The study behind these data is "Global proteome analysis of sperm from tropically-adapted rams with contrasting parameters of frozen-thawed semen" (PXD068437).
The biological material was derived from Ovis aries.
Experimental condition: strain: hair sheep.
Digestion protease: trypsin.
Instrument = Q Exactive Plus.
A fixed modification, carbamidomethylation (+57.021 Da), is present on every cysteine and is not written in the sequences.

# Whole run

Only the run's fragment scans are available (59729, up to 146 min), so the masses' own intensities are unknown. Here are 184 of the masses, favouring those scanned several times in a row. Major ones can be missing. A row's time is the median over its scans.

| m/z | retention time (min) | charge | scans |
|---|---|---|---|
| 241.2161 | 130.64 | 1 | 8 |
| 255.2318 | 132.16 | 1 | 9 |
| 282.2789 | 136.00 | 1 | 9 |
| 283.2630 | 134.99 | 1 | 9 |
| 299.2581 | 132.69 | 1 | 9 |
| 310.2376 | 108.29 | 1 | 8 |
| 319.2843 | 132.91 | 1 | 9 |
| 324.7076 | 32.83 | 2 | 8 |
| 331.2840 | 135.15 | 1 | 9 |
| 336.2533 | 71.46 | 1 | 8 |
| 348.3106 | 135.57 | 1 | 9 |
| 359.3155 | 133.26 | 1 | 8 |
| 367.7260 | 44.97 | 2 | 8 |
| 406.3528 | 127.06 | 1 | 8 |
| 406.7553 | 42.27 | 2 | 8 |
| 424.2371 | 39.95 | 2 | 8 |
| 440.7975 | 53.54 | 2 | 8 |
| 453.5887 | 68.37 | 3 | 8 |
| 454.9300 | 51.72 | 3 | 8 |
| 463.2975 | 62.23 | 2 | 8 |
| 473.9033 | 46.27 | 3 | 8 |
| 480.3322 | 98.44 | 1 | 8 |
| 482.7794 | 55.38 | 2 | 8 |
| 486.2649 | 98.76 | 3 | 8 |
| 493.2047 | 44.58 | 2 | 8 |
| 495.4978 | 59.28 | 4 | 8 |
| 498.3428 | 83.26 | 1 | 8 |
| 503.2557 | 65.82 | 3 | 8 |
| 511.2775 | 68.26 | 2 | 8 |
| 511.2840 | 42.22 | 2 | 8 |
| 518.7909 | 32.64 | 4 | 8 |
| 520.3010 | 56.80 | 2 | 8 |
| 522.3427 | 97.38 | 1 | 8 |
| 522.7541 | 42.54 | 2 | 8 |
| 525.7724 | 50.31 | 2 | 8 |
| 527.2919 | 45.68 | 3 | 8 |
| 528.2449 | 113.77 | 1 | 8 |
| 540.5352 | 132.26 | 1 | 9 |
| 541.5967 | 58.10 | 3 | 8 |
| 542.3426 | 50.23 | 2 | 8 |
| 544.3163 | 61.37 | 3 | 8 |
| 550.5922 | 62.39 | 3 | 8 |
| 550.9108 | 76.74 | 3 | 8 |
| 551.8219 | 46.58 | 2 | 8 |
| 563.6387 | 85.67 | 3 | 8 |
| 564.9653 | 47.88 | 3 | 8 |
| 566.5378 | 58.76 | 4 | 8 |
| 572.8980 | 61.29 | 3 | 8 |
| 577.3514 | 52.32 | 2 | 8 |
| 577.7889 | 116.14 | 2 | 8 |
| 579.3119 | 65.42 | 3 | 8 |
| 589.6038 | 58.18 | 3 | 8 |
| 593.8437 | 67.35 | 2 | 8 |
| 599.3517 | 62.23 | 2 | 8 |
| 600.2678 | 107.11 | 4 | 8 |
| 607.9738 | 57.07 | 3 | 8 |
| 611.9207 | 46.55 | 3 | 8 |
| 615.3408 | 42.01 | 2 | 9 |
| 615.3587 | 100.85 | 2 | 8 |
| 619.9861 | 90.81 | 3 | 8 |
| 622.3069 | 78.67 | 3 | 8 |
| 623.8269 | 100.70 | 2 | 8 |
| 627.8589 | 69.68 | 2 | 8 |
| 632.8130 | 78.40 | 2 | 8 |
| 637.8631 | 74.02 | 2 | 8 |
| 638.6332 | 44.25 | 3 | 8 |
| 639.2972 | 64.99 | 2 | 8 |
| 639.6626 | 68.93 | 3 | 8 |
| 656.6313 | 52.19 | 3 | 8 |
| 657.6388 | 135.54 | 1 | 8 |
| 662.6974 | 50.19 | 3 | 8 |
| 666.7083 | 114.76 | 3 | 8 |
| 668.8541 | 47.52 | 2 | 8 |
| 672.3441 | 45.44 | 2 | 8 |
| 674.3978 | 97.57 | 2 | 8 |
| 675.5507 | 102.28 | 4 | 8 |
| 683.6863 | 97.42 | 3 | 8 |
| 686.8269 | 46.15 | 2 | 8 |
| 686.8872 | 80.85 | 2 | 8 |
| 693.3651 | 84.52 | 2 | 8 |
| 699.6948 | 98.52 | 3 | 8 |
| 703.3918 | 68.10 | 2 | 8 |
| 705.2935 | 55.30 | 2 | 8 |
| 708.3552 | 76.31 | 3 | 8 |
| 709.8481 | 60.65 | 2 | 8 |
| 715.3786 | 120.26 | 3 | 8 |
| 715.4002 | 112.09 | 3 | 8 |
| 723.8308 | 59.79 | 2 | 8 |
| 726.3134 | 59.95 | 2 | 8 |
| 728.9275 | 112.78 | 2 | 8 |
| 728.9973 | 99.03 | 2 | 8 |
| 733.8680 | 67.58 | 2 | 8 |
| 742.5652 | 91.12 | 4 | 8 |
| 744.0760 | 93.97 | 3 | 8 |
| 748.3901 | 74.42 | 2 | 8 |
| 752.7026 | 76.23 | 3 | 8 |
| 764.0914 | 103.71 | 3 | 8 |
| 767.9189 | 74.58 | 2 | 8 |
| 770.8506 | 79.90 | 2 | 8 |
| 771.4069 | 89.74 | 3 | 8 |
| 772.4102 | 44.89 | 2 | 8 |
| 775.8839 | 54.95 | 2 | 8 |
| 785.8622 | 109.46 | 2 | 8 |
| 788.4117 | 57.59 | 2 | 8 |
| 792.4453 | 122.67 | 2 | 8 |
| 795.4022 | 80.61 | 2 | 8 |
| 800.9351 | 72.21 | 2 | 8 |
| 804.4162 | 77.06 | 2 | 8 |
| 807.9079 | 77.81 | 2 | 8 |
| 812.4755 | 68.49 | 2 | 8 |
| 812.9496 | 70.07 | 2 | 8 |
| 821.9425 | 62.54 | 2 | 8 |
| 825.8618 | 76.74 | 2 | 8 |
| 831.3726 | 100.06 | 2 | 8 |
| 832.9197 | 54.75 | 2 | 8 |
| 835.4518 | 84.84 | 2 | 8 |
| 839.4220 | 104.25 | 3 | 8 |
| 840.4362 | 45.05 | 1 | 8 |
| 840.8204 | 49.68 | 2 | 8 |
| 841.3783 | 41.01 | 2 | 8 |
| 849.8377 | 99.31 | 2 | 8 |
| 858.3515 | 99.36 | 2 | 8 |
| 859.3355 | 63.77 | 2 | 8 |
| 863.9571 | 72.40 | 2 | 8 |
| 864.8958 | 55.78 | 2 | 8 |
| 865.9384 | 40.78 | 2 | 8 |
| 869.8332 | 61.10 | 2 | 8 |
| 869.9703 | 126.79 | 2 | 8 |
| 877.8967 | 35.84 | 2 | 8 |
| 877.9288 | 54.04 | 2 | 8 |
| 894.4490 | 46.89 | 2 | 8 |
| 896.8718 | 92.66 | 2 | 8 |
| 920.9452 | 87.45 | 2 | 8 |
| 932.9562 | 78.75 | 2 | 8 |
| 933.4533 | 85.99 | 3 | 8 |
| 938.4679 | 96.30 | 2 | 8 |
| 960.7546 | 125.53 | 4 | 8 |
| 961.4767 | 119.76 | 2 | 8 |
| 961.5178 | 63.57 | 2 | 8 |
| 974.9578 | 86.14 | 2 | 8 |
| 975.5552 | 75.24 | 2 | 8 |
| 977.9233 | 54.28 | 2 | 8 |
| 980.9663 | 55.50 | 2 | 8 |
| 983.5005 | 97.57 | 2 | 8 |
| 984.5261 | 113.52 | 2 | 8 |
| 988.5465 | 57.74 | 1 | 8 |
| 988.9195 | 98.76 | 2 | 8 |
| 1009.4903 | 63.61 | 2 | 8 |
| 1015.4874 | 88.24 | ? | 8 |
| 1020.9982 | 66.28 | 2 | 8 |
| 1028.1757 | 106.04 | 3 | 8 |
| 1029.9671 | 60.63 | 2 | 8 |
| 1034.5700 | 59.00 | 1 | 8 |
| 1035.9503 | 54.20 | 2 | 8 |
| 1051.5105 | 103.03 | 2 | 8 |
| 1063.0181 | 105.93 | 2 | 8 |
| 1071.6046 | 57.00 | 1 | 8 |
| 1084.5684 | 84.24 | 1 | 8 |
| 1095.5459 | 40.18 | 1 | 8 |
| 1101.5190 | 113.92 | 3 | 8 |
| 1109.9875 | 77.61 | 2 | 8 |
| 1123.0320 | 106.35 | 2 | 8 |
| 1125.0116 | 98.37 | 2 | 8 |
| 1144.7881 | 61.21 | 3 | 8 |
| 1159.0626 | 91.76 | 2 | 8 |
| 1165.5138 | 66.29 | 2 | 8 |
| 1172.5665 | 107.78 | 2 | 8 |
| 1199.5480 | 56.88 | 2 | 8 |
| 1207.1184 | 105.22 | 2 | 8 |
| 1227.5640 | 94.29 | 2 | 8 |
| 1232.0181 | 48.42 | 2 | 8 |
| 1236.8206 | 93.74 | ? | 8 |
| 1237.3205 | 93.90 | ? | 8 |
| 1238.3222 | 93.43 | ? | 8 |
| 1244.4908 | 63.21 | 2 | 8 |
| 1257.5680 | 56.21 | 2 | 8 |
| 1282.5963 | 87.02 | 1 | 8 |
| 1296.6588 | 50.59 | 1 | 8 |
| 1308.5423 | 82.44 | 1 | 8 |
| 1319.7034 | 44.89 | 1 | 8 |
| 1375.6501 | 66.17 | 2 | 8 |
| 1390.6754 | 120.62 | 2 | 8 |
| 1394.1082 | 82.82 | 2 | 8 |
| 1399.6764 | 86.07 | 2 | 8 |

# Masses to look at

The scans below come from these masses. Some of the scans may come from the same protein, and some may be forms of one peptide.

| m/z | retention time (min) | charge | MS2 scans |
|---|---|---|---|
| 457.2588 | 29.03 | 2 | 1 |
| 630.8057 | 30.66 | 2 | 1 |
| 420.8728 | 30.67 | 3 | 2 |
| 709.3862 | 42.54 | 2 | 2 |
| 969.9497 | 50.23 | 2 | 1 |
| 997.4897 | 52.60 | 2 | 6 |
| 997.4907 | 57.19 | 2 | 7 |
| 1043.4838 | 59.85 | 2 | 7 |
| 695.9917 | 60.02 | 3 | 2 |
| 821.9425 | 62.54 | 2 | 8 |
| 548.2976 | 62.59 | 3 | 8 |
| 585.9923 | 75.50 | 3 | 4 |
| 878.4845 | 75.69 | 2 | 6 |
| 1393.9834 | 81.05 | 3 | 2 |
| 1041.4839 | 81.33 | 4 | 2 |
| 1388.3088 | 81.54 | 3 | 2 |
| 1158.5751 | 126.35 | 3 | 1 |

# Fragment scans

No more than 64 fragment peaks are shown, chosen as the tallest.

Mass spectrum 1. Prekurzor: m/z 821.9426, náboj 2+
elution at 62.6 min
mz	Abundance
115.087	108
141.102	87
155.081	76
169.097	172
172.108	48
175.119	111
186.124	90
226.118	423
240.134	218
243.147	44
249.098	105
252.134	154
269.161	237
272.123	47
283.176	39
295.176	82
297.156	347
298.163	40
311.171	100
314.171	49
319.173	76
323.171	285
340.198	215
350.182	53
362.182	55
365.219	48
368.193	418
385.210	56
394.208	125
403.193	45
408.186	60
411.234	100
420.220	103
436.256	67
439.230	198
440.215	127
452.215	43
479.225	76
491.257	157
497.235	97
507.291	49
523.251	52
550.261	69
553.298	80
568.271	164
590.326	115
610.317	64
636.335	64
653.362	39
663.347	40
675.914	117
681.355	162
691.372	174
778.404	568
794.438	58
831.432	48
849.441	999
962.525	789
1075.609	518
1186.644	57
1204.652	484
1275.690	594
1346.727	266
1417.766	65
ID: AGPAAAELLASTVATGSR
Posterior probability: 99%
Source protein: Putative WW-binding domain-containing protein (JEQ12_000823, A0A836AP73)
Explained peaks: y9 at 849.44; y10 at 962.53; y13 at 1275.69; y8 at 778.40; y11 at 1075.61; y12 at 1204.65; b3 at 226.12; b5 at 368.19; b4 at 297.16; y14 at 1346.73; a4 at 269.16; int(PAA) at 240.13; a5 at 340.20; b6 at 439.23; y7 at 691.37; int(PA) at 169.10; b7 at 568.27; b8 at 681.36; y5 at 491.26; int(PAAAE) at 440.22; y6 at 590.33; y1 at 175.12; y4 at 420.22; a6 at 411.23; int(PAAA) at 311.17; int(PA-CO) at 141.10; int(PAAAEL) at 553.30; int(GP) at 155.08; y3 at 319.17; b7-H2O at 550.26; y15 at 1417.77; b9 at 794.44; y12-H2O at 1186.64; int(AAEL) at 385.21; b5-H2O at 350.18; int(AEL) at 314.17; y9-H2O at 831.43; int(AAE) at 272.12; y4-NH3 at 403.19; b8-H2O at 663.35; a8 at 653.36

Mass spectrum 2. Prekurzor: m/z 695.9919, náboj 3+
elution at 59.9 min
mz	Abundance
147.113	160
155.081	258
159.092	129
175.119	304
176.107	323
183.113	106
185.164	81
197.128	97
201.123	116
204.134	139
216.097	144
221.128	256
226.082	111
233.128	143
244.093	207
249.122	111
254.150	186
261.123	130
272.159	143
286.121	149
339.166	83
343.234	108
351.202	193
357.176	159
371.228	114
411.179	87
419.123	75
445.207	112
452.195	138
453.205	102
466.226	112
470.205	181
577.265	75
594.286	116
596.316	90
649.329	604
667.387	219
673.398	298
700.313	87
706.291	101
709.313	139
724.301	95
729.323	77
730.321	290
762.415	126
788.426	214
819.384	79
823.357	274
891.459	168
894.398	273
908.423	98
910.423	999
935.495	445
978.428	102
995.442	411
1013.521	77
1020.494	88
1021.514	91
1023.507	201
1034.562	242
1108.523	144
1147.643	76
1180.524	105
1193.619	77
ID: FTPGMPSPYLTANDQDFGK
Posterior probability: 99%
Source protein: Putative WW-binding domain-containing protein (JEQ12_000823, A0A836AP73)
Explained peaks: y17-H2O^2+ at 910.42; y9 at 995.44; y3^2+ at 176.11; y7 at 823.36; y8 at 894.40; a2 at 221.13; y3 at 351.20; int(PGMPS) at 470.21; y1 at 147.11; int(PGM) at 286.12; y10 at 1108.52; y2 at 204.13; y6 at 709.31; y5 at 594.29; int(PSPY) at 445.21; y4 at 466.23; b2 at 249.12; b9 at 978.43; b7-H2O at 700.31; y5-NH3 at 577.27
Probably mixed in: HSWPESLACEELPVYDR [z=3] - y1 at 175.12; b3 at 411.18; y3 at 453.21; y5 at 649.33; b6 at 724.30; y6 at 762.42; y7 at 891.46; b8 at 908.42; y8 at 1020.49; y9 at 1180.52

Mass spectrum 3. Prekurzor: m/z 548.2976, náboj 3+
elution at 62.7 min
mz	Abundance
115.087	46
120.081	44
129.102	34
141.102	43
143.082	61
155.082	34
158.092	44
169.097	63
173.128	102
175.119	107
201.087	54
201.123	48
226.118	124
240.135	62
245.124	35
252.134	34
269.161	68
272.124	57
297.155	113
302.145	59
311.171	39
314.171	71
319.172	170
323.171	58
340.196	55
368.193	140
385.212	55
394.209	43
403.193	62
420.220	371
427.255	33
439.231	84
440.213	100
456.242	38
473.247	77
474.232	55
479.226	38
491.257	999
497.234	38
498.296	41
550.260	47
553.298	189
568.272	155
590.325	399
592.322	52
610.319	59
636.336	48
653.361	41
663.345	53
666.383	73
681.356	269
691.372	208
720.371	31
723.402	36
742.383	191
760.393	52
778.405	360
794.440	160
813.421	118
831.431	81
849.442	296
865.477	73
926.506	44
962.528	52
The same neutral mass as scan 1, in a different charge state and at about the same time. Shared peaks include that scan's y3, y4, y5, y6, y7, y8, y9 and y10.
ID: AGPAAAELLASTVATGSR
Posterior probability: 99%
Source protein: Putative WW-binding domain-containing protein (JEQ12_000823, A0A836AP73)
Explained peaks: y5 at 491.26; y6 at 590.33; y4 at 420.22; y8 at 778.41; y9 at 849.44; b8 at 681.36; y7 at 691.37; int(PAAAEL) at 553.30; y3 at 319.17; b9 at 794.44; b7 at 568.27; b5 at 368.19; b3 at 226.12; b4 at 297.16; y1 at 175.12; int(TV-CO) at 173.13; int(PAAAE) at 440.21; b6 at 439.23; y9-H2O at 831.43; y5-H2O at 473.25; b10 at 865.48; int(AEL) at 314.17; a4 at 269.16; int(PA) at 169.10; y4-NH3 at 403.19; int(PAA) at 240.14; int(AA) at 143.08; y3-NH3 at 302.15; int(AAE) at 272.12; a5 at 340.20; y5-NH3 at 474.23; int(AE) at 201.09; b8-H2O at 663.35; y8-H2O at 760.39; y10 at 962.53; int(TV) at 201.12; b7-H2O at 550.26; int(AA-CO) at 115.09; y1-NH3 at 158.09; int(PA-CO) at 141.10; a8 at 653.36; int(PAAA) at 311.17; y2-NH3 at 245.12; int(GP) at 155.08; int(AELL) at 427.26

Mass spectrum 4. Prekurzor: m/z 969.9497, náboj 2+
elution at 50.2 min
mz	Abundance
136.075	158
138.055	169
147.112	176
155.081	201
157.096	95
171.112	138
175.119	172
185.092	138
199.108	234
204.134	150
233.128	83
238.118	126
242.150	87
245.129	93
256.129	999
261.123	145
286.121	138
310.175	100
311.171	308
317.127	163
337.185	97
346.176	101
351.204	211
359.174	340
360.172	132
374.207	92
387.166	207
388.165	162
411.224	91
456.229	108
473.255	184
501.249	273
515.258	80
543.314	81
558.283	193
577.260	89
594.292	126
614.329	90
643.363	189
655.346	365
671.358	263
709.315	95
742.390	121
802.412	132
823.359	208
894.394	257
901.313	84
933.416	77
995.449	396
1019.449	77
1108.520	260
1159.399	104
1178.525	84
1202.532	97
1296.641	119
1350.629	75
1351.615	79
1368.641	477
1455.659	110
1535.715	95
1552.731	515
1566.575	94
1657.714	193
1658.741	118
Compared with scan 2, this peptide measures about 147.07 Da lighter. The peaks in common include scan 2's y2, y3, y5, y6, y7, y8, y9 and y10.
ID: TPGMPSPYLTANDQDFGK
Posterior probability: 99%
Source protein: Putative WW-binding domain-containing protein (JEQ12_000823, A0A836AP73)
Explained peaks: b3 at 256.13; y14 at 1552.73; y12 at 1368.64; y9 at 995.45; a4 at 359.17; y10 at 1108.52; y8 at 894.39; b2 at 199.11; y3 at 351.20; y7 at 823.36; b4 at 387.17; int(PG) at 155.08; y1 at 147.11; imm. Y at 136.08; y2 at 204.13; int(PY) at 261.12; a2 at 171.11; int(PS) at 185.09; int(PGM) at 286.12; y5 at 594.29; b3-H2O at 238.12; y13 at 1455.66; y6 at 709.32; int(PS-CO) at 157.10; y14-NH3 at 1535.72; int(PYL) at 374.21; y5-NH3 at 577.26; int(PY-CO) at 233.13; y12-NH3 at 1351.62; y12-H2O at 1350.63

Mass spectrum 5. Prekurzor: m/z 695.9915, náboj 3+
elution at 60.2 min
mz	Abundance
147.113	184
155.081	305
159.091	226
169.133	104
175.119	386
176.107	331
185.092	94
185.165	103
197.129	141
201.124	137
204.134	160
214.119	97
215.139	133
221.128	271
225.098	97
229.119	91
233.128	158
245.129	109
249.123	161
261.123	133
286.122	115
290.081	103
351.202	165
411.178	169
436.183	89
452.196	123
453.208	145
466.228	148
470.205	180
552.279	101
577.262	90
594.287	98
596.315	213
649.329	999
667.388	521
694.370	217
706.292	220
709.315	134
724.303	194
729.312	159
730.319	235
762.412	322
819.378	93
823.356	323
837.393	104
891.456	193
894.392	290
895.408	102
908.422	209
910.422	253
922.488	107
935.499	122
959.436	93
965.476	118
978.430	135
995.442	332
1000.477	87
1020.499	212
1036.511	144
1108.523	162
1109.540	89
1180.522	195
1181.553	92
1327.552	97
Same precursor as scan 2 and at about the same time. Recurring here: that scan's y3^2+, y4, y5, y6, y7, y8, y9 and y10.
ID: FTPGMPSPYLTANDQDFGK
Posterior probability: 99%
Source protein: Putative WW-binding domain-containing protein (JEQ12_000823, A0A836AP73)
Explained peaks: y9 at 995.44; y3^2+ at 176.11; y7 at 823.36; y8 at 894.39; a2 at 221.13; y17-H2O^2+ at 910.42; y1 at 147.11; int(PGMPS) at 470.21; y3 at 351.20; y10 at 1108.52; b2 at 249.12; y2 at 204.13; y4 at 466.23; b9 at 978.43; y6 at 709.32; int(PGM) at 286.12; y5 at 594.29; y5-NH3 at 577.26
Probably mixed in: HSWPESLACEELPVYDR [z=3] - y1 at 175.12; b2 at 225.10; b3 at 411.18; y3 at 453.21; y4 at 552.28; y5 at 649.33; b6 at 724.30; y6 at 762.41; b7 at 837.39; y7 at 891.46; b8 at 908.42; y8 at 1020.50; y9 at 1180.52

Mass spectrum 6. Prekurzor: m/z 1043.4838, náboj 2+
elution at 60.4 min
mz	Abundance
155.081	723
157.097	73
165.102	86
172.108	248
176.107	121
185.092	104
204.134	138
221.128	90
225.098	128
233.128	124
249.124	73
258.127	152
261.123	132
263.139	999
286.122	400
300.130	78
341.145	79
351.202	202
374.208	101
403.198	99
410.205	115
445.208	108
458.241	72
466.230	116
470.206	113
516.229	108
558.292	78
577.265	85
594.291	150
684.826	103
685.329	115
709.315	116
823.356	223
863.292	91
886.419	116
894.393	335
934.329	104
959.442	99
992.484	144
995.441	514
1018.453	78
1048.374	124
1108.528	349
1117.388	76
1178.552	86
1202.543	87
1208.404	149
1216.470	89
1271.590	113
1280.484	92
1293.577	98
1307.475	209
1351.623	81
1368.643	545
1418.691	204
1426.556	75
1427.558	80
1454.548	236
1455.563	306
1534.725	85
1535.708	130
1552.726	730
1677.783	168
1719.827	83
The same neutral mass as scan 5, at another charge and at about the same time. Recurring here: scan 5's y3, y4, y5, y6, y7, y8, y9 and y10.
ID: FTPGMPSPYLTANDQDFGK
Posterior probability: 99%
Source protein: Putative WW-binding domain-containing protein (JEQ12_000823, A0A836AP73)
Explained peaks: y14 at 1552.73; y12 at 1368.64; y9 at 995.44; int(PGM) at 286.12; y10 at 1108.53; y8 at 894.39; y7 at 823.36; y3 at 351.20; y5 at 594.29; y2 at 204.13; y14-NH3 at 1535.71; y6 at 709.32; y4 at 466.23; y12^2+ 13C at 685.33; int(PGMPS) at 470.21; y11 at 1271.59; int(PSPY) at 445.21; b5-H2O at 516.23; y12^2+ at 684.83; int(PYL) at 374.21; b4 at 403.20; a2 at 221.13; y14-H2O at 1534.73; y5-NH3 at 577.27; y12-NH3 at 1351.62; int(PSPYL) at 558.29; b2 at 249.12
Probably mixed in: NGQPESEDKYGTTTSQLDADGSYFLYSR [z=3] - b3 at 300.13; y8 at 992.48; y10 at 1178.55; y11 at 1293.58

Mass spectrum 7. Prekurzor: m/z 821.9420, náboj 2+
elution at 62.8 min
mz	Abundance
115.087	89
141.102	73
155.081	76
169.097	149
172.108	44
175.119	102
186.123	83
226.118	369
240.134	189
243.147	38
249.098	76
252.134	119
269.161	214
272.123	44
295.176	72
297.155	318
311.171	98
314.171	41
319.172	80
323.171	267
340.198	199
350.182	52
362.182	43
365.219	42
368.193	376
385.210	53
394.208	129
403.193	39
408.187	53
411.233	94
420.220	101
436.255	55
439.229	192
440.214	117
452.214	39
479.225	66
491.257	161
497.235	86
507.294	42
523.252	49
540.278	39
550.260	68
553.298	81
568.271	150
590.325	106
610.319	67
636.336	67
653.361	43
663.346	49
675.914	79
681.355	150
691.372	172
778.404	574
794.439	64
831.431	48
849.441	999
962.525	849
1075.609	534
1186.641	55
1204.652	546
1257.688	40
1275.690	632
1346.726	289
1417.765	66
Same precursor as scan 1 and at about the same time. Recurring here: that scan's y8, y9, y10, y11, y12, y13, y14 and y15.
ID: AGPAAAELLASTVATGSR
Posterior probability: 99%
Source protein: Putative WW-binding domain-containing protein (JEQ12_000823, A0A836AP73)
Explained peaks: y9 at 849.44; y10 at 962.53; y13 at 1275.69; y8 at 778.40; y12 at 1204.65; y11 at 1075.61; b5 at 368.19; b3 at 226.12; b4 at 297.16; y14 at 1346.73; a4 at 269.16; a5 at 340.20; b6 at 439.23; int(PAA) at 240.13; y7 at 691.37; y5 at 491.26; b7 at 568.27; b8 at 681.36; int(PA) at 169.10; int(PAAAE) at 440.21; y6 at 590.33; y1 at 175.12; y4 at 420.22; int(PAAA) at 311.17; a6 at 411.23; int(PAAAEL) at 553.30; y3 at 319.17; int(GP) at 155.08; int(PA-CO) at 141.10; b7-H2O at 550.26; y15 at 1417.77; b9 at 794.44; y12-H2O at 1186.64; int(AAEL) at 385.21; b5-H2O at 350.18; b8-H2O at 663.35; y9-H2O at 831.43; int(AAE) at 272.12; a8 at 653.36; int(AEL) at 314.17; y13-H2O at 1257.69; y4-NH3 at 403.19; a7 at 540.28

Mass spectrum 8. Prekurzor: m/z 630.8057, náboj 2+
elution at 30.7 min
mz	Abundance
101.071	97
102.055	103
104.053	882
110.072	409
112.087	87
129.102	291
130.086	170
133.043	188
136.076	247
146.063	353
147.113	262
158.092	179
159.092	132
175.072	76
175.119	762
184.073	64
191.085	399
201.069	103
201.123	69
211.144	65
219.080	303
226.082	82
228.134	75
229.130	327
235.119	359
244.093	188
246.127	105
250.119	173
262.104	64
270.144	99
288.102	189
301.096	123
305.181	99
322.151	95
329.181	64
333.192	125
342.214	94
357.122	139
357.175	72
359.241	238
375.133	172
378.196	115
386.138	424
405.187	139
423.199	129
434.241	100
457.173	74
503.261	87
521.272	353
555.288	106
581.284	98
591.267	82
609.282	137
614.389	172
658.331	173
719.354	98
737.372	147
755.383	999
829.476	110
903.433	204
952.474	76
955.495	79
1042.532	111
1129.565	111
ID: MSSSLPHSTWK
Posterior probability: 99%
Source protein: Putative WW-binding domain-containing protein (JEQ12_000823, A0A836AP73)
Explained peaks: y6 at 755.38; imm. M at 104.05; imm. H at 110.07; a2 at 191.09; int(PH) at 235.12; y4 at 521.27; b2 at 219.08; y1-H2O at 129.10; y1 at 147.11; b3-H2O at 288.10; int(SSS-H2O) at 244.09; y5 at 658.33; b4-H2O at 375.13; y1-NH3 at 130.09; y6-H2O at 737.37; b8-H2O^2+ at 405.19; int(PHSTW) at 609.28; imm. W at 159.09; int(PHST) at 423.20; y2 at 333.19; y6^2+ at 378.20; y9 at 1042.53; y10 at 1129.57; b2-H2O at 201.07; y3 at 434.24; int(PHS) at 322.15; y4-H2O at 503.26; y8 at 955.50; int(SS) at 175.07; int(SL) at 201.12; int(LP) at 211.14; int(SSS) at 262.10

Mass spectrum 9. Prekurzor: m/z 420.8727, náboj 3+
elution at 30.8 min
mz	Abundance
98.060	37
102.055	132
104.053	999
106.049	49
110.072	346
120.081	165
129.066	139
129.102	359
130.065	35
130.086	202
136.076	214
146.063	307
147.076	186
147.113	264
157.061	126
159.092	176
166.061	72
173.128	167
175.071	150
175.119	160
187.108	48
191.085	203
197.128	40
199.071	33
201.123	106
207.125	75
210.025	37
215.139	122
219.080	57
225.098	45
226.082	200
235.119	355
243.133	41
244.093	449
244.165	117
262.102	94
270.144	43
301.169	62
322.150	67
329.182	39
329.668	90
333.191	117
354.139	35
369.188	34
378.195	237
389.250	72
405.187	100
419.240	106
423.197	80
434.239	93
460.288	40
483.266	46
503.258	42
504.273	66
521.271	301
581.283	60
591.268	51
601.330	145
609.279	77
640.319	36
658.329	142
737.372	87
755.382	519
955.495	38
The same neutral mass as scan 8, in a different charge state and at about the same time. The peaks in common include scan 8's y1, y2, y3, y4, y5, y6, y6^2+ and y8.
ID: MSSSLPHSTWK
Posterior probability: 99%
Source protein: Putative WW-binding domain-containing protein (JEQ12_000823, A0A836AP73)
Explained peaks: imm. M at 104.05; y6 at 755.38; int(SSS-H2O) at 244.09; y1-H2O at 129.10; int(PH) at 235.12; imm. H at 110.07; y4 at 521.27; y1 at 147.11; y6^2+ at 378.20; a2 at 191.09; y1-NH3 at 130.09; int(SS-CO) at 147.08; imm. W at 159.09; int(SL-CO) at 173.13; int(SS) at 175.07; y5 at 658.33; int(SS-H2O) at 157.06; y2 at 333.19; int(SL) at 201.12; b8-H2O^2+ at 405.19; int(SSS) at 262.10; y3 at 434.24; y5^2+ at 329.67; y6-H2O at 737.37; int(PHST) at 423.20; int(PHSTW) at 609.28; int(PH-CO) at 207.13; int(PHS) at 322.15; b2 at 219.08; int(HS) at 225.10; y4-H2O at 503.26; y8 at 955.50; y5-H2O at 640.32; y6-H2O^2+ at 369.19

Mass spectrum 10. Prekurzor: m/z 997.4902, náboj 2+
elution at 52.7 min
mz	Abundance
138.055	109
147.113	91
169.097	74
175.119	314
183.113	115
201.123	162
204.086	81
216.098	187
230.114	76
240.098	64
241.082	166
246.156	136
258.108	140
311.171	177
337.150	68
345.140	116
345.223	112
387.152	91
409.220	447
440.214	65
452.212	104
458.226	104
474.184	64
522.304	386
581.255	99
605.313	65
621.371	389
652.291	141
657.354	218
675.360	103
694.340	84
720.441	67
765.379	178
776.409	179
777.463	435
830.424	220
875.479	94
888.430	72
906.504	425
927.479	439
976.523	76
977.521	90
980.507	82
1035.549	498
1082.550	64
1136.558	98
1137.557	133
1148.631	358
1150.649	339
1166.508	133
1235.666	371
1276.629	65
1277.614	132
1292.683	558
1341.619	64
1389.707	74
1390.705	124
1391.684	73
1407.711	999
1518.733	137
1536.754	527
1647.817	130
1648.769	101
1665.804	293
ID: LSQEEDGSLEEGVVIYAR
Posterior probability: 99%
Source protein: Putative WW-binding domain-containing protein (JEQ12_000823, A0A836AP73)
Explained peaks: y13 at 1407.71; y12 at 1292.68; y14 at 1536.75; y9 at 1035.55; y3 at 409.22; y7 at 777.46; y8 at 906.50; y5 at 621.37; y4 at 522.30; y11 at 1235.67; y10 at 1148.63; y1 at 175.12; y15 at 1665.80; int(SQ) at 216.10; b3-H2O at 311.17; b2 at 201.12; int(QE) at 258.11; y14-H2O at 1518.73; y2 at 246.16; y13-H2O 13C at 1390.71; int(SQE) at 345.14; b2-H2O at 183.11; b4 at 458.23; y15-NH3 at 1648.77; int(QEE) at 387.15; int(QE-CO) at 230.11; y13-H2O at 1389.71; y16-H2O^2+ at 888.43; y6 at 720.44; b4-H2O at 440.21; int(QE-H2O) at 240.10; int(SQEE) at 474.18

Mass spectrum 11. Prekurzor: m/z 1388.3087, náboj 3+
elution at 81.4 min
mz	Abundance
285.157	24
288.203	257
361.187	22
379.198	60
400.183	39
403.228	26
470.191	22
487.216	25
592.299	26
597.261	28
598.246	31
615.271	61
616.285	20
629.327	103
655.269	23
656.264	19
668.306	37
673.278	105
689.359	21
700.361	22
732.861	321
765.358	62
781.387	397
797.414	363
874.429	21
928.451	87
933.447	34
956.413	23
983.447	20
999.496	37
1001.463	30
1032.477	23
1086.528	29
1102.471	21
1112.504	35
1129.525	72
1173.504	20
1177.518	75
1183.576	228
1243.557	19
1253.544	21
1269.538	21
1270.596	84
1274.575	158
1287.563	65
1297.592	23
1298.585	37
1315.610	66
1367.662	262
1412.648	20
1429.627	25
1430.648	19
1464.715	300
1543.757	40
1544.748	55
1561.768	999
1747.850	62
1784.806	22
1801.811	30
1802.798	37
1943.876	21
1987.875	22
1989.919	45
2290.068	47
ID: ANVDSQPSDSTANPWSSAGSTLNQWPPPSPSAMPAPEDLR
Posterior probability: 99%
Source protein: Putative WW-binding domain-containing protein (JEQ12_000823, A0A836AP73)
Explained peaks: y15 at 1561.77; y15^2+ at 781.39; y7 at 797.41; y14^2+ at 732.86; y14 at 1464.72; y13 at 1367.66; y2 at 288.20; y11 at 1183.58; y5 at 629.33; y8 at 928.45; y12 at 1270.60; y16 at 1747.85; b6 at 615.27; int(PPPS) at 379.20; y15-NH3 at 1544.75; y15-H2O at 1543.76; b4 at 400.18; y9 at 999.50; b6-NH3 at 598.25; y10 at 1086.53; b6-H2O at 597.26; y3 at 403.23; y11^2+ at 592.30; b5 at 487.22; b3 at 285.16; b5-NH3 at 470.19; y6 at 700.36; b11 at 1102.47; y16^2+ at 874.43; b13-H2O at 1269.54; b12 at 1173.50

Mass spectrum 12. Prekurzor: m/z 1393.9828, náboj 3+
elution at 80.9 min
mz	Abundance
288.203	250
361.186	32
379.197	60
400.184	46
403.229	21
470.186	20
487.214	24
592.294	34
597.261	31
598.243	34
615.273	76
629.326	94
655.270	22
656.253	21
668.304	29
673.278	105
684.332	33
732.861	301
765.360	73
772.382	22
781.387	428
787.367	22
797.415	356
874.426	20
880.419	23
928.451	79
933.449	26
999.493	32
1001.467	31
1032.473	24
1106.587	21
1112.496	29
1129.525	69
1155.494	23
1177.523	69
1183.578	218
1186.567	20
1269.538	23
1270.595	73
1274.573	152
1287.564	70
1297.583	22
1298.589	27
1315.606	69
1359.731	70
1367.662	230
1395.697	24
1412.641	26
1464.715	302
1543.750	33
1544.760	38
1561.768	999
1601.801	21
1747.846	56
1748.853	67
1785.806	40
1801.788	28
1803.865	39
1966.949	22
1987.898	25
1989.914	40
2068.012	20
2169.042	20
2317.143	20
ID: ANVDSQPSDSTANPW(ox)SSAGSTLNQWPPPSPSAMPAPEDLR as its M+1 isotope
Posterior probability: 80%
Other possibilities: ANVDSQPSDSTANP(ox)WSSAGSTLNQWPPPSPSAMPAPEDLR as its M+1 isotope - 5%
Source protein: Putative WW-binding domain-containing protein (JEQ12_000823, A0A836AP73)
Explained peaks, taking the likeliest candidate: y15 at 1561.77; y15^2+ at 781.39; y7 at 797.42; y14 at 1464.72; y14^2+ at 732.86; y2 at 288.20; y13 at 1367.66; y11 at 1183.58; y5 at 629.33; y8 at 928.45; b6 at 615.27; y16 13C at 1748.85; int(PPPS) at 379.20; y16 at 1747.85; b4 at 400.18; y15-H2O 13C at 1544.76; y11^2+ at 592.29; b6-NH3 at 598.24; y15-H2O at 1543.75; y13^2+ at 684.33; y9 at 999.49; b6-H2O at 597.26; b5 at 487.21; b13-H2O at 1269.54; b12-H2O at 1155.49; y15-H2O^2+ at 772.38; y3 at 403.23; b5-NH3 at 470.19; y16^2+ at 874.43

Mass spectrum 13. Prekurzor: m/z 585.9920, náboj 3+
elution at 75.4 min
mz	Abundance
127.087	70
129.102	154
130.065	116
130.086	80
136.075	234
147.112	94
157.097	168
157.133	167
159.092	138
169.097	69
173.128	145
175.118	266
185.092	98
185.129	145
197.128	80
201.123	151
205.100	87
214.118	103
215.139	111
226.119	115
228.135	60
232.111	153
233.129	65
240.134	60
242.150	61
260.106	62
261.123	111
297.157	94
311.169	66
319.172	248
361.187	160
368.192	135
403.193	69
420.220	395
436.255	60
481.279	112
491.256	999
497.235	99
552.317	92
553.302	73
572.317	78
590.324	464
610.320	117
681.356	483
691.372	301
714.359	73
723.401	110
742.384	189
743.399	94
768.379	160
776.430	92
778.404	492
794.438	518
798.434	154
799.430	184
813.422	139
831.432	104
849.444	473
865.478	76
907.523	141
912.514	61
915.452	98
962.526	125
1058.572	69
Against scan 3, the neutral mass is about 113.08 Da heavier. Recurring here: that scan's y3, y4, y5, y6, y7, y8, y9 and y10. Shifted by that mass: that scan's b5 to 481.28 (b6 here), b6 to 552.32 (b7 here), b7 to 681.36 (b8 here), b8 to 794.44 (b9 here), b9 to 907.52 (b10 here).
ID: LAGPAAAELLASTVATGSR
Posterior probability: 99%
Source protein: Putative WW-binding domain-containing protein (JEQ12_000823, A0A836AP73)
Explained peaks: y5 at 491.26; b9 at 794.44; y8 at 778.40; b8 at 681.36; y9 at 849.44; y6 at 590.32; y4 at 420.22; y7 at 691.37; y1 at 175.12; y3 at 319.17; a2 at 157.13; int(TV) at 201.12; b2 at 185.13; int(TV-CO) at 173.13; b10 at 907.52; y18-NH3^2+ at 813.42; y10 at 962.53; int(AGP) at 226.12; b6 at 481.28; y9-H2O at 831.43; int(AAA) at 214.12; int(AGPA) at 297.16; b7 at 552.32; b9-H2O at 776.43; y6-H2O at 572.32; y4-NH3 at 403.19; int(PA) at 169.10; int(PAAA) at 311.17; b3 at 242.15; int(PAA) at 240.13

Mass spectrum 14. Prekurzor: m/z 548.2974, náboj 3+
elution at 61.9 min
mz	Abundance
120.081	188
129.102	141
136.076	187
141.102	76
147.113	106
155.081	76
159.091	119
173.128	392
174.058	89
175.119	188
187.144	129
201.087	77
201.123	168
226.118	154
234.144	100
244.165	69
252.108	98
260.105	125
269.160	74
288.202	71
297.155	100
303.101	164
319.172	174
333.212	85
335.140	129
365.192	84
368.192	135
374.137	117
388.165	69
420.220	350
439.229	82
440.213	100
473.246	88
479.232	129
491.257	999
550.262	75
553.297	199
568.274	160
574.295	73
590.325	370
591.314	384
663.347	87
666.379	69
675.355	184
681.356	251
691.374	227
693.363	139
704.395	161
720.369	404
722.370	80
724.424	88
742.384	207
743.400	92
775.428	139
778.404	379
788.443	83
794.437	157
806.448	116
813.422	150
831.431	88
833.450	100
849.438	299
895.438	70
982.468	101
Same neutral mass as scan 1, at another charge. The peaks in common include that scan's y1, y3, y4, y5, y6, y7, y8 and y9.
ID: AGPAAAELLASTVATGSR
Posterior probability: 99%
Source protein: Putative WW-binding domain-containing protein (JEQ12_000823, A0A836AP73)
Explained peaks: y5 at 491.26; int(TV-CO) at 173.13; y8 at 778.40; y6 at 590.33; y4 at 420.22; y9 at 849.44; b8 at 681.36; y7 at 691.37; int(PAAAEL) at 553.30; y1 at 175.12; y3 at 319.17; int(TV) at 201.12; b7 at 568.27; b9 at 794.44; b3 at 226.12; b5 at 368.19; b4 at 297.16; int(PAAAE) at 440.21; y5-H2O at 473.25; y9-H2O at 831.43; b8-H2O at 663.35; b6 at 439.23; int(AE) at 201.09; int(GP) at 155.08; b7-H2O at 550.26; a4 at 269.16

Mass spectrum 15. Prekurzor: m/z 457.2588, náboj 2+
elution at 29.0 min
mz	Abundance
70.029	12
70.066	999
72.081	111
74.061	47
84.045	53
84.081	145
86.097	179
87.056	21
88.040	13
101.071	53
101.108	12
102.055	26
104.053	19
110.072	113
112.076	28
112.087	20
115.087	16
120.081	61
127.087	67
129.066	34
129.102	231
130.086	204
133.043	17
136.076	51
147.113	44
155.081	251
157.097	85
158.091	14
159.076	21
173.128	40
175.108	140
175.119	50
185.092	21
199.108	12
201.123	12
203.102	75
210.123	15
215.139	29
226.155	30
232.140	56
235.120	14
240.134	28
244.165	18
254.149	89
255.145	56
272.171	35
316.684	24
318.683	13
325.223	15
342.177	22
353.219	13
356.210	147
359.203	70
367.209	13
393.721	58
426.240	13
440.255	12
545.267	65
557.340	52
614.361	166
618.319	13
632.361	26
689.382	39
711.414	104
ID: TTPGVVSPR
Posterior probability: 99%
Source protein: Putative WW-binding domain-containing protein (JEQ12_000823, A0A836AP73)
Explained peaks: imm. P at 70.07; int(PG) at 155.08; int(GV-CO) at 129.10; y6 at 614.36; y7^2+ at 356.21; a2 at 175.11; imm. V at 72.08; y7 at 711.41; int(PGV) at 254.15; int(GV) at 157.10; b2 at 203.10; y3 at 359.20; int(PG-CO) at 127.09; y2-NH3 at 255.15; y5 at 557.34; y1 at 175.12; a1 at 74.06; y2 at 272.17; y3-NH3 at 342.18; b2-H2O at 185.09; imm. R-NH3 at 112.09; y1-NH3 at 158.09; int(PGVV) at 353.22; int(TP) at 199.11

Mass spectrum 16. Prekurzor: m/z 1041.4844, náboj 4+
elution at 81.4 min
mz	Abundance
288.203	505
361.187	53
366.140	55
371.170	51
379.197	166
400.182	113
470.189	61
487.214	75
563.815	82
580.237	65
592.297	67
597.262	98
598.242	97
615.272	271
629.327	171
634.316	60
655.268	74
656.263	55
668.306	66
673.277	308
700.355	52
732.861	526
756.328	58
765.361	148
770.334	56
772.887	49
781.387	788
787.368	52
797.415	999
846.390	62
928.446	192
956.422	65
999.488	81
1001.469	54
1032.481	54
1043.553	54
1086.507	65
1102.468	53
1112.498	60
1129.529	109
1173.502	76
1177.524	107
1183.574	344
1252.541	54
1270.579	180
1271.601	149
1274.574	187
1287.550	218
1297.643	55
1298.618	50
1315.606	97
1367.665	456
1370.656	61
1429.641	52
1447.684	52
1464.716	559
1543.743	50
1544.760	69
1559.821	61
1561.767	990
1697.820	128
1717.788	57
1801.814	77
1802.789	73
The same neutral mass as scan 11, in a different charge state and at about the same time. Shared peaks include that scan's y9, y11, y11^2+, y13, y14, y14^2+, y15 and y15^2+.
ID: ANVDSQPSDSTANPWSSAGSTLNQWPPPSPSAMPAPEDLR
Posterior probability: 90%
Source protein: Putative WW-binding domain-containing protein (JEQ12_000823, A0A836AP73)
Explained peaks: y7 at 797.42; y15 at 1561.77; y15^2+ at 781.39; y14 at 1464.72; y14^2+ at 732.86; y2 at 288.20; y13 at 1367.67; y11 at 1183.57; b6 at 615.27; b13 at 1287.55; y8 at 928.45; y5 at 629.33; int(PPPS) at 379.20; b4 at 400.18; b6-H2O at 597.26; b6-NH3 at 598.24; y9 at 999.49; b12 at 1173.50; b5 at 487.21; y15-NH3 at 1544.76; y11^2+ at 592.30; b5-NH3 at 470.19; y33-NH3^2+ at 1717.79; b11 at 1102.47; y6 at 700.36; y14-NH3 at 1447.68; int(PWS) at 371.17; y15-H2O at 1543.74

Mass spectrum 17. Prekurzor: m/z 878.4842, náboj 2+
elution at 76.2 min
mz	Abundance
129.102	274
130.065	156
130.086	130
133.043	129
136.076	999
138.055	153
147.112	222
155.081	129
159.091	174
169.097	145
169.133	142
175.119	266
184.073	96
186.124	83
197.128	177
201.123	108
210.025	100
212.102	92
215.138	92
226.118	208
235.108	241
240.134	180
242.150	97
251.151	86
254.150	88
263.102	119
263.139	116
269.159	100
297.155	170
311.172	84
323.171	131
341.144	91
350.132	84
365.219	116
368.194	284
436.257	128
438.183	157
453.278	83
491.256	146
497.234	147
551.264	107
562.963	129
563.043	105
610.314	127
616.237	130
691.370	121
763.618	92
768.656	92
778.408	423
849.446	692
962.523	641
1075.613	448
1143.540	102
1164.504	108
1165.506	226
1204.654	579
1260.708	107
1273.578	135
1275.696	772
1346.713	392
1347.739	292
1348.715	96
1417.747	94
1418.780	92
The same neutral mass as scan 13, in a different charge state. Shared peaks include that scan's b3, y1, y5, y7, y8, y9 and y10.
ID: LAGPAAAELLASTVATGSR
Posterior probability: 99%
Source protein: Putative WW-binding domain-containing protein (JEQ12_000823, A0A836AP73)
Explained peaks: y13 at 1275.70; y9 at 849.45; y10 at 962.52; y12 at 1204.65; y11 at 1075.61; y8 at 778.41; y14 at 1346.71; y1 at 175.12; int(AGP) at 226.12; int(PAA) at 240.13; int(AGPA) at 297.16; y5 at 491.26; y7 at 691.37; b3 at 242.15; y15 at 1417.75; int(PAAA) at 311.17

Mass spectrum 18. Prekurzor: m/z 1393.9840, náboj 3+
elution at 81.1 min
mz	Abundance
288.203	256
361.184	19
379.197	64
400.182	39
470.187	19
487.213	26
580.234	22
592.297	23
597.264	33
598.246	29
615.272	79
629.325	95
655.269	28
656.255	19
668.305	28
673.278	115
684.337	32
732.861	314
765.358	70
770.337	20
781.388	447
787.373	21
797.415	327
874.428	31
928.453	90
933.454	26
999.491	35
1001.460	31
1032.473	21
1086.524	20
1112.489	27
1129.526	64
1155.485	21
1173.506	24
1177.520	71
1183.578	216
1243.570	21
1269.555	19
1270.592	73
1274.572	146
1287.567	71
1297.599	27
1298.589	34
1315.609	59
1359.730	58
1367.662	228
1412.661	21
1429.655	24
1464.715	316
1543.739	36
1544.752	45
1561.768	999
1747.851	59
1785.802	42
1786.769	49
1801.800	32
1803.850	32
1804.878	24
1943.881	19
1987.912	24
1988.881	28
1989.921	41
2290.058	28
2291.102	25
ID: ANVDSQPSDSTANPW(ox)SSAGSTLNQWPPPSPSAMPAPEDLR as its M+1 isotope
Posterior probability: 80%
Other possibilities: ANVDSQPSDSTANP(ox)WSSAGSTLNQWPPPSPSAMPAPEDLR as its M+1 isotope - 5%
Source protein: Putative WW-binding domain-containing protein (JEQ12_000823, A0A836AP73)
Explained peaks, taking the likeliest candidate: y15 at 1561.77; y15^2+ at 781.39; y7 at 797.42; y14 at 1464.72; y14^2+ at 732.86; y2 at 288.20; y13 at 1367.66; y11 at 1183.58; y5 at 629.33; y8 at 928.45; b6 at 615.27; int(PPPS) at 379.20; y16 at 1747.85; y15-NH3 at 1544.75; b4 at 400.18; y9 at 999.49; b6-H2O at 597.26; y13^2+ at 684.34; y16^2+ at 874.43; b6-NH3 at 598.25; y38-NH3^2+ at 1988.88; b5 at 487.21; y21 at 2291.10; b12 at 1173.51; y11^2+ at 592.30; b12-H2O at 1155.49; y10 at 1086.52; b5-NH3 at 470.19

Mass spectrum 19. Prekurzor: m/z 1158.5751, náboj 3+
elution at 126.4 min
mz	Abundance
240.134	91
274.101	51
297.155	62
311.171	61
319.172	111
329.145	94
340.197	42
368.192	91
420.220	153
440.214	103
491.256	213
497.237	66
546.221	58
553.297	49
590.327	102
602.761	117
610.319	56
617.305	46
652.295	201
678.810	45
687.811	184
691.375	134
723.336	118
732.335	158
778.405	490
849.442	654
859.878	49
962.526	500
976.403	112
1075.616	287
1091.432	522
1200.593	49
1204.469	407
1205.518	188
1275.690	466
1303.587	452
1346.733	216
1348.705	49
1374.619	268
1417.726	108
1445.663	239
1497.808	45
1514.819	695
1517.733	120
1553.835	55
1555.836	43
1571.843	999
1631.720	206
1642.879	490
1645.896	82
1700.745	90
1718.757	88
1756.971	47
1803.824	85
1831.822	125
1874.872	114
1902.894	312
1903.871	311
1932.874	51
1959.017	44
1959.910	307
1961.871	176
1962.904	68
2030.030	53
Against scan 13, this peptide measures about 1717.75 Da heavier. Shared peaks include that scan's y3, y4, y5, y6, y7, y8, y9 and y10. Shifted by that mass: scan 13's b2 to 1902.89 (b18 here), b3 to 1959.91 (b19 here).
ID: RVTMEDEDDIVAAADSLAGPAAAELLASTVATGSR
Posterior probability: 99%
Source protein: Putative WW-binding domain-containing protein (JEQ12_000823, A0A836AP73)
Explained peaks: y17 at 1571.84; y16 at 1514.82; y9 at 849.44; b9 at 1091.43; y10 at 962.53; y18 at 1642.88; y8 at 778.41; y13 at 1275.69; b11 at 1303.59; b18 at 1902.89; b19 at 1959.91; y11 at 1075.62; b12 at 1374.62; b13 at 1445.66; y14 at 1346.73; y5 at 491.26; b15 at 1631.72; b11^2+ at 652.30; b12^2+ at 687.81; b6 at 732.34; y4 at 420.22; y7 at 691.38; b17 at 1831.82; b13^2+ at 723.34; b10^2+ at 602.76; a18 at 1874.87; b8 at 976.40; y3 at 319.17; int(PAAAE) at 440.21; y6 at 590.33; int(AAAD) at 329.15; int(PAA) at 240.13; b16-H2O at 1700.75; b16 at 1718.76; int(AGPA) at 297.16; int(PAAA) at 311.17; b9^2+ at 546.22; y17-H2O at 1553.84; int(ADS) at 274.10; b16^2+ at 859.88; int(PAAAEL) at 553.30; b5 at 617.31; b12-H2O^2+ at 678.81; b3-NH3 at 340.20

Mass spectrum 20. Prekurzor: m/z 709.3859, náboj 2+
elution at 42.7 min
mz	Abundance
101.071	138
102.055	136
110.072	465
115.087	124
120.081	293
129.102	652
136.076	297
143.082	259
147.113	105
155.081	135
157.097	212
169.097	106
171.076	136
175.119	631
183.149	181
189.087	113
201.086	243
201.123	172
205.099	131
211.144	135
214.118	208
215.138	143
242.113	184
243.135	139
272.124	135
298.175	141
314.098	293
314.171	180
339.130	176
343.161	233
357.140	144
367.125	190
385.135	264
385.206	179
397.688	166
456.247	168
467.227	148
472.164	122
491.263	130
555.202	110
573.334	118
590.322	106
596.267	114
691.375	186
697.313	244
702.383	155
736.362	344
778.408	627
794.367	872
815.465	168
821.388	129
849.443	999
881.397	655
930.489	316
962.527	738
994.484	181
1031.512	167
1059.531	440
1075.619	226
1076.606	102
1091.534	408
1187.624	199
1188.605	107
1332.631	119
Compared with scan 7, this peptide measures about 225.11 Da lighter. Shared peaks include scan 7's y1, y5, y6, y7, y8, y9, y10 and y11. Shifted by that mass: scan 7's b5 to 143.08 (b2 here), b6 to 214.12 (b3 here), b7 to 343.16 (b4 here), b8 to 456.25 (b5 here).
ID: AAAELLASTVATGSR
Posterior probability: 99%
Source protein: Putative WW-binding domain-containing protein (JEQ12_000823, A0A836AP73)
Explained peaks: y9 at 849.44; y10 at 962.53; y1 at 175.12; y8 at 778.41; b2 at 143.08; b4 at 343.16; y11 at 1075.62; b3 at 214.12; y12-NH3 at 1187.62; y7 at 691.38; int(AEL) at 314.17; int(AAEL) at 385.21; b5 at 456.25; imm. E at 102.06; int(AAE) at 272.12; y5 at 491.26; a2 at 115.09; y6 at 590.32

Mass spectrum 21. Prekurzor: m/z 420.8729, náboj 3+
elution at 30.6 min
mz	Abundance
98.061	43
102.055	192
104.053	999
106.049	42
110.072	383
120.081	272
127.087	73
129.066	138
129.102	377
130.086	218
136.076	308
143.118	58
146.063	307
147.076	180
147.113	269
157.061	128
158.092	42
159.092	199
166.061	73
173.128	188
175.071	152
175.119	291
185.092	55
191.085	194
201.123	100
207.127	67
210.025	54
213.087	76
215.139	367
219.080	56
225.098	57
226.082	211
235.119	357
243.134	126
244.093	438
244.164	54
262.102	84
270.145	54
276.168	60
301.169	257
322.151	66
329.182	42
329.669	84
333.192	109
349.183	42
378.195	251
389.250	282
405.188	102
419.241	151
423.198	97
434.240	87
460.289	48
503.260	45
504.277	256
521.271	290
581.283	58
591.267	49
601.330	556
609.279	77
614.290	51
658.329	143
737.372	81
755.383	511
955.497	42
The same neutral mass as scan 8, in a different charge state and at about the same time. The peaks in common include that scan's y1, y2, y3, y4, y5, y6, y6^2+ and y8.
ID: MSSSLPHSTWK
Posterior probability: 99%
Source protein: Putative WW-binding domain-containing protein (JEQ12_000823, A0A836AP73)
Explained peaks: imm. M at 104.05; y6 at 755.38; int(SSS-H2O) at 244.09; imm. H at 110.07; y1-H2O at 129.10; y4 at 521.27; y1 at 147.11; y6^2+ at 378.20; y1-NH3 at 130.09; imm. W at 159.09; a2 at 191.09; y5 at 658.33; y2 at 333.19; b8-H2O^2+ at 405.19; int(PHST) at 423.20; y3 at 434.24; int(SSS) at 262.10; y5^2+ at 329.67; y6-H2O at 737.37; int(PHSTW) at 609.28; int(PHS) at 322.15; b2 at 219.08; y4-H2O at 503.26; y8 at 955.50

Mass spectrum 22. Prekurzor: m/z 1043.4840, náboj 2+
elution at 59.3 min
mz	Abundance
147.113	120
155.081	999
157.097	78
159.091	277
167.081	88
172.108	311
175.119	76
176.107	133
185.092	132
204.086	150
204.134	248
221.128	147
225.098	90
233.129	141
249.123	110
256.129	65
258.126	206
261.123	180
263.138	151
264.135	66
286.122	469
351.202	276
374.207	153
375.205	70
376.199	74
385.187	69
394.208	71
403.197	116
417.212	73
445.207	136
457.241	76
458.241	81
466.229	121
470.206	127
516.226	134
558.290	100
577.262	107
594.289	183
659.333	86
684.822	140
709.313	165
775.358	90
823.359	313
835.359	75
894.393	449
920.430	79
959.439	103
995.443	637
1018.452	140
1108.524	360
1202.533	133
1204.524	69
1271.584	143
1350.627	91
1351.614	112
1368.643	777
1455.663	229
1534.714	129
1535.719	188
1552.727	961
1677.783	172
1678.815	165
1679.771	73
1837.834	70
Same precursor as scan 6. The peaks in common include scan 6's y7, y8, y9, y10, y11, y12, y12^2+ and y14.
ID: FTPGMPSPYLTANDQDFGK
Posterior probability: 99%
Source protein: Putative WW-binding domain-containing protein (JEQ12_000823, A0A836AP73)
Explained peaks: int(PG) at 155.08; y14 at 1552.73; y12 at 1368.64; y9 at 995.44; int(PGM) at 286.12; y8 at 894.39; y10 at 1108.52; y7 at 823.36; y3 at 351.20; y2 at 204.13; y13 at 1455.66; y14-H2O 13C at 1535.72; y5 at 594.29; int(PY) at 261.12; y6 at 709.31; int(PYL) at 374.21; a2 at 221.13; y11 at 1271.58; int(PY-CO) at 233.13; y12^2+ at 684.82; int(PSPY) at 445.21; b5-H2O at 516.23; int(PS) at 185.09; y14-H2O at 1534.71; int(PGMPS) at 470.21; y4 at 466.23; y1 at 147.11; b4 at 403.20; y12-NH3 at 1351.61; b2 at 249.12; y5-NH3 at 577.26; int(PSPYL) at 558.29; y12-H2O at 1350.63; int(PS-H2O) at 167.08; int(PS-CO) at 157.10; y17 at 1837.83; b4-H2O at 385.19; int(TPG) at 256.13

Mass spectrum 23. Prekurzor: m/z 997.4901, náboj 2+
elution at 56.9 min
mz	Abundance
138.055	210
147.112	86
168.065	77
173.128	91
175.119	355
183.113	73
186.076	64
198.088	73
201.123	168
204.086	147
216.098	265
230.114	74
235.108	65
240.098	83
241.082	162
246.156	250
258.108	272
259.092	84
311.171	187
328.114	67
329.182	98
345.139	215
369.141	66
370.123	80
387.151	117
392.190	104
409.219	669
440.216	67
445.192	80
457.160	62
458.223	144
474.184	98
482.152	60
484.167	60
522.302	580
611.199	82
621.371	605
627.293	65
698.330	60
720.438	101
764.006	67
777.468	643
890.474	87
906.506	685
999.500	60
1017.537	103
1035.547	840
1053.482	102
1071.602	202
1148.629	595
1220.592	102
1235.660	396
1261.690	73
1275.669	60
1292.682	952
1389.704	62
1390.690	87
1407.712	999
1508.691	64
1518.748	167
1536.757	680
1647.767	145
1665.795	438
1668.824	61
Same precursor as scan 10, but 4 min later. Recurring here: scan 10's y8, y9, y10, y11, y12, y13, y14 and y15.
ID: LSQEEDGSLEEGVVIYAR
Posterior probability: 99%
Source protein: Putative WW-binding domain-containing protein (JEQ12_000823, A0A836AP73)
Explained peaks: y13 at 1407.71; y12 at 1292.68; y9 at 1035.55; y8 at 906.51; y14 at 1536.76; y3 at 409.22; y7 at 777.47; y5 at 621.37; y10 at 1148.63; y4 at 522.30; y15 at 1665.80; y11 at 1235.66; y1 at 175.12; int(QE) at 258.11; int(SQ) at 216.10; y2 at 246.16; int(SQE) at 345.14; b3-H2O at 311.17; b2 at 201.12; y14-H2O at 1518.75; int(EE-H2O) at 241.08; b4 at 458.22; int(QEE) at 387.15; y3-NH3 at 392.19; y9-H2O at 1017.54; y6 at 720.44; b3 at 329.18; int(SQEE) at 474.18; a2 at 173.13; y13-NH3 at 1390.69; int(EE) at 259.09; int(QE-H2O) at 240.10; int(QE-CO) at 230.11; b2-H2O at 183.11; int(SQ-H2O) at 198.09; b4-H2O at 440.22; int(QEE-H2O) at 369.14; int(YA) at 235.11; y13-H2O at 1389.70

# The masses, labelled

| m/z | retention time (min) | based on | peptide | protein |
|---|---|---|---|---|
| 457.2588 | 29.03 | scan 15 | TTPGVVSPR | Putative WW-binding domain-containing protein (A0A836AP73) |
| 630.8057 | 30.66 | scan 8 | MSSSLPHSTWK | Putative WW-binding domain-containing protein (A0A836AP73) |
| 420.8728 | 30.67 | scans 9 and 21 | MSSSLPHSTWK | Putative WW-binding domain-containing protein (A0A836AP73) |
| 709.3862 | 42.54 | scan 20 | AAAELLASTVATGSR | Putative WW-binding domain-containing protein (A0A836AP73) |
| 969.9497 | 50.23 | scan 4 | TPGMPSPYLTANDQDFGK | Putative WW-binding domain-containing protein (A0A836AP73) |
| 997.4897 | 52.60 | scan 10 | LSQEEDGSLEEGVVIYAR | Putative WW-binding domain-containing protein (A0A836AP73) |
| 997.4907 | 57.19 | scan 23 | LSQEEDGSLEEGVVIYAR | Putative WW-binding domain-containing protein (A0A836AP73) |
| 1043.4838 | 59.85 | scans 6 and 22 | FTPGMPSPYLTANDQDFGK | Putative WW-binding domain-containing protein (A0A836AP73) |
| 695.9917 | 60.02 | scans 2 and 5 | FTPGMPSPYLTANDQDFGK | Putative WW-binding domain-containing protein (A0A836AP73) |
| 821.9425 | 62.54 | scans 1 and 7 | AGPAAAELLASTVATGSR | Putative WW-binding domain-containing protein (A0A836AP73) |
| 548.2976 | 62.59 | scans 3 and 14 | AGPAAAELLASTVATGSR | Putative WW-binding domain-containing protein (A0A836AP73) |
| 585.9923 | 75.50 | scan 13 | LAGPAAAELLASTVATGSR | Putative WW-binding domain-containing protein (A0A836AP73) |
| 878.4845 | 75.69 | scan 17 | LAGPAAAELLASTVATGSR | Putative WW-binding domain-containing protein (A0A836AP73) |
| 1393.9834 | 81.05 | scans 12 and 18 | ANVDSQPSDSTANPW(ox)SSAGSTLNQWPPPSPSAMPAPEDLR as its M+1 isotope (site uncertain) | Putative WW-binding domain-containing protein (A0A836AP73) |
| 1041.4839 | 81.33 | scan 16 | ANVDSQPSDSTANPWSSAGSTLNQWPPPSPSAMPAPEDLR | Putative WW-binding domain-containing protein (A0A836AP73) |
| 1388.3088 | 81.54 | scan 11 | ANVDSQPSDSTANPWSSAGSTLNQWPPPSPSAMPAPEDLR | Putative WW-binding domain-containing protein (A0A836AP73) |
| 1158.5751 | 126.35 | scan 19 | RVTMEDEDDIVAAADSLAGPAAAELLASTVATGSR | Putative WW-binding domain-containing protein (A0A836AP73) |

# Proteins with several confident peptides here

- Scans 1, 2, 3, 4, 5, 6, 7, 8, 9, 10, 11, 12, 13, 14, 15, 16, 17, 18, 19, 20, 21, 22 and 23: 10 peptides of Putative WW-binding domain-containing protein (JEQ12_000823, A0A836AP73). These scans cover residues 52-60, 62-96, 99-116 and 130-199 of its 585 residues.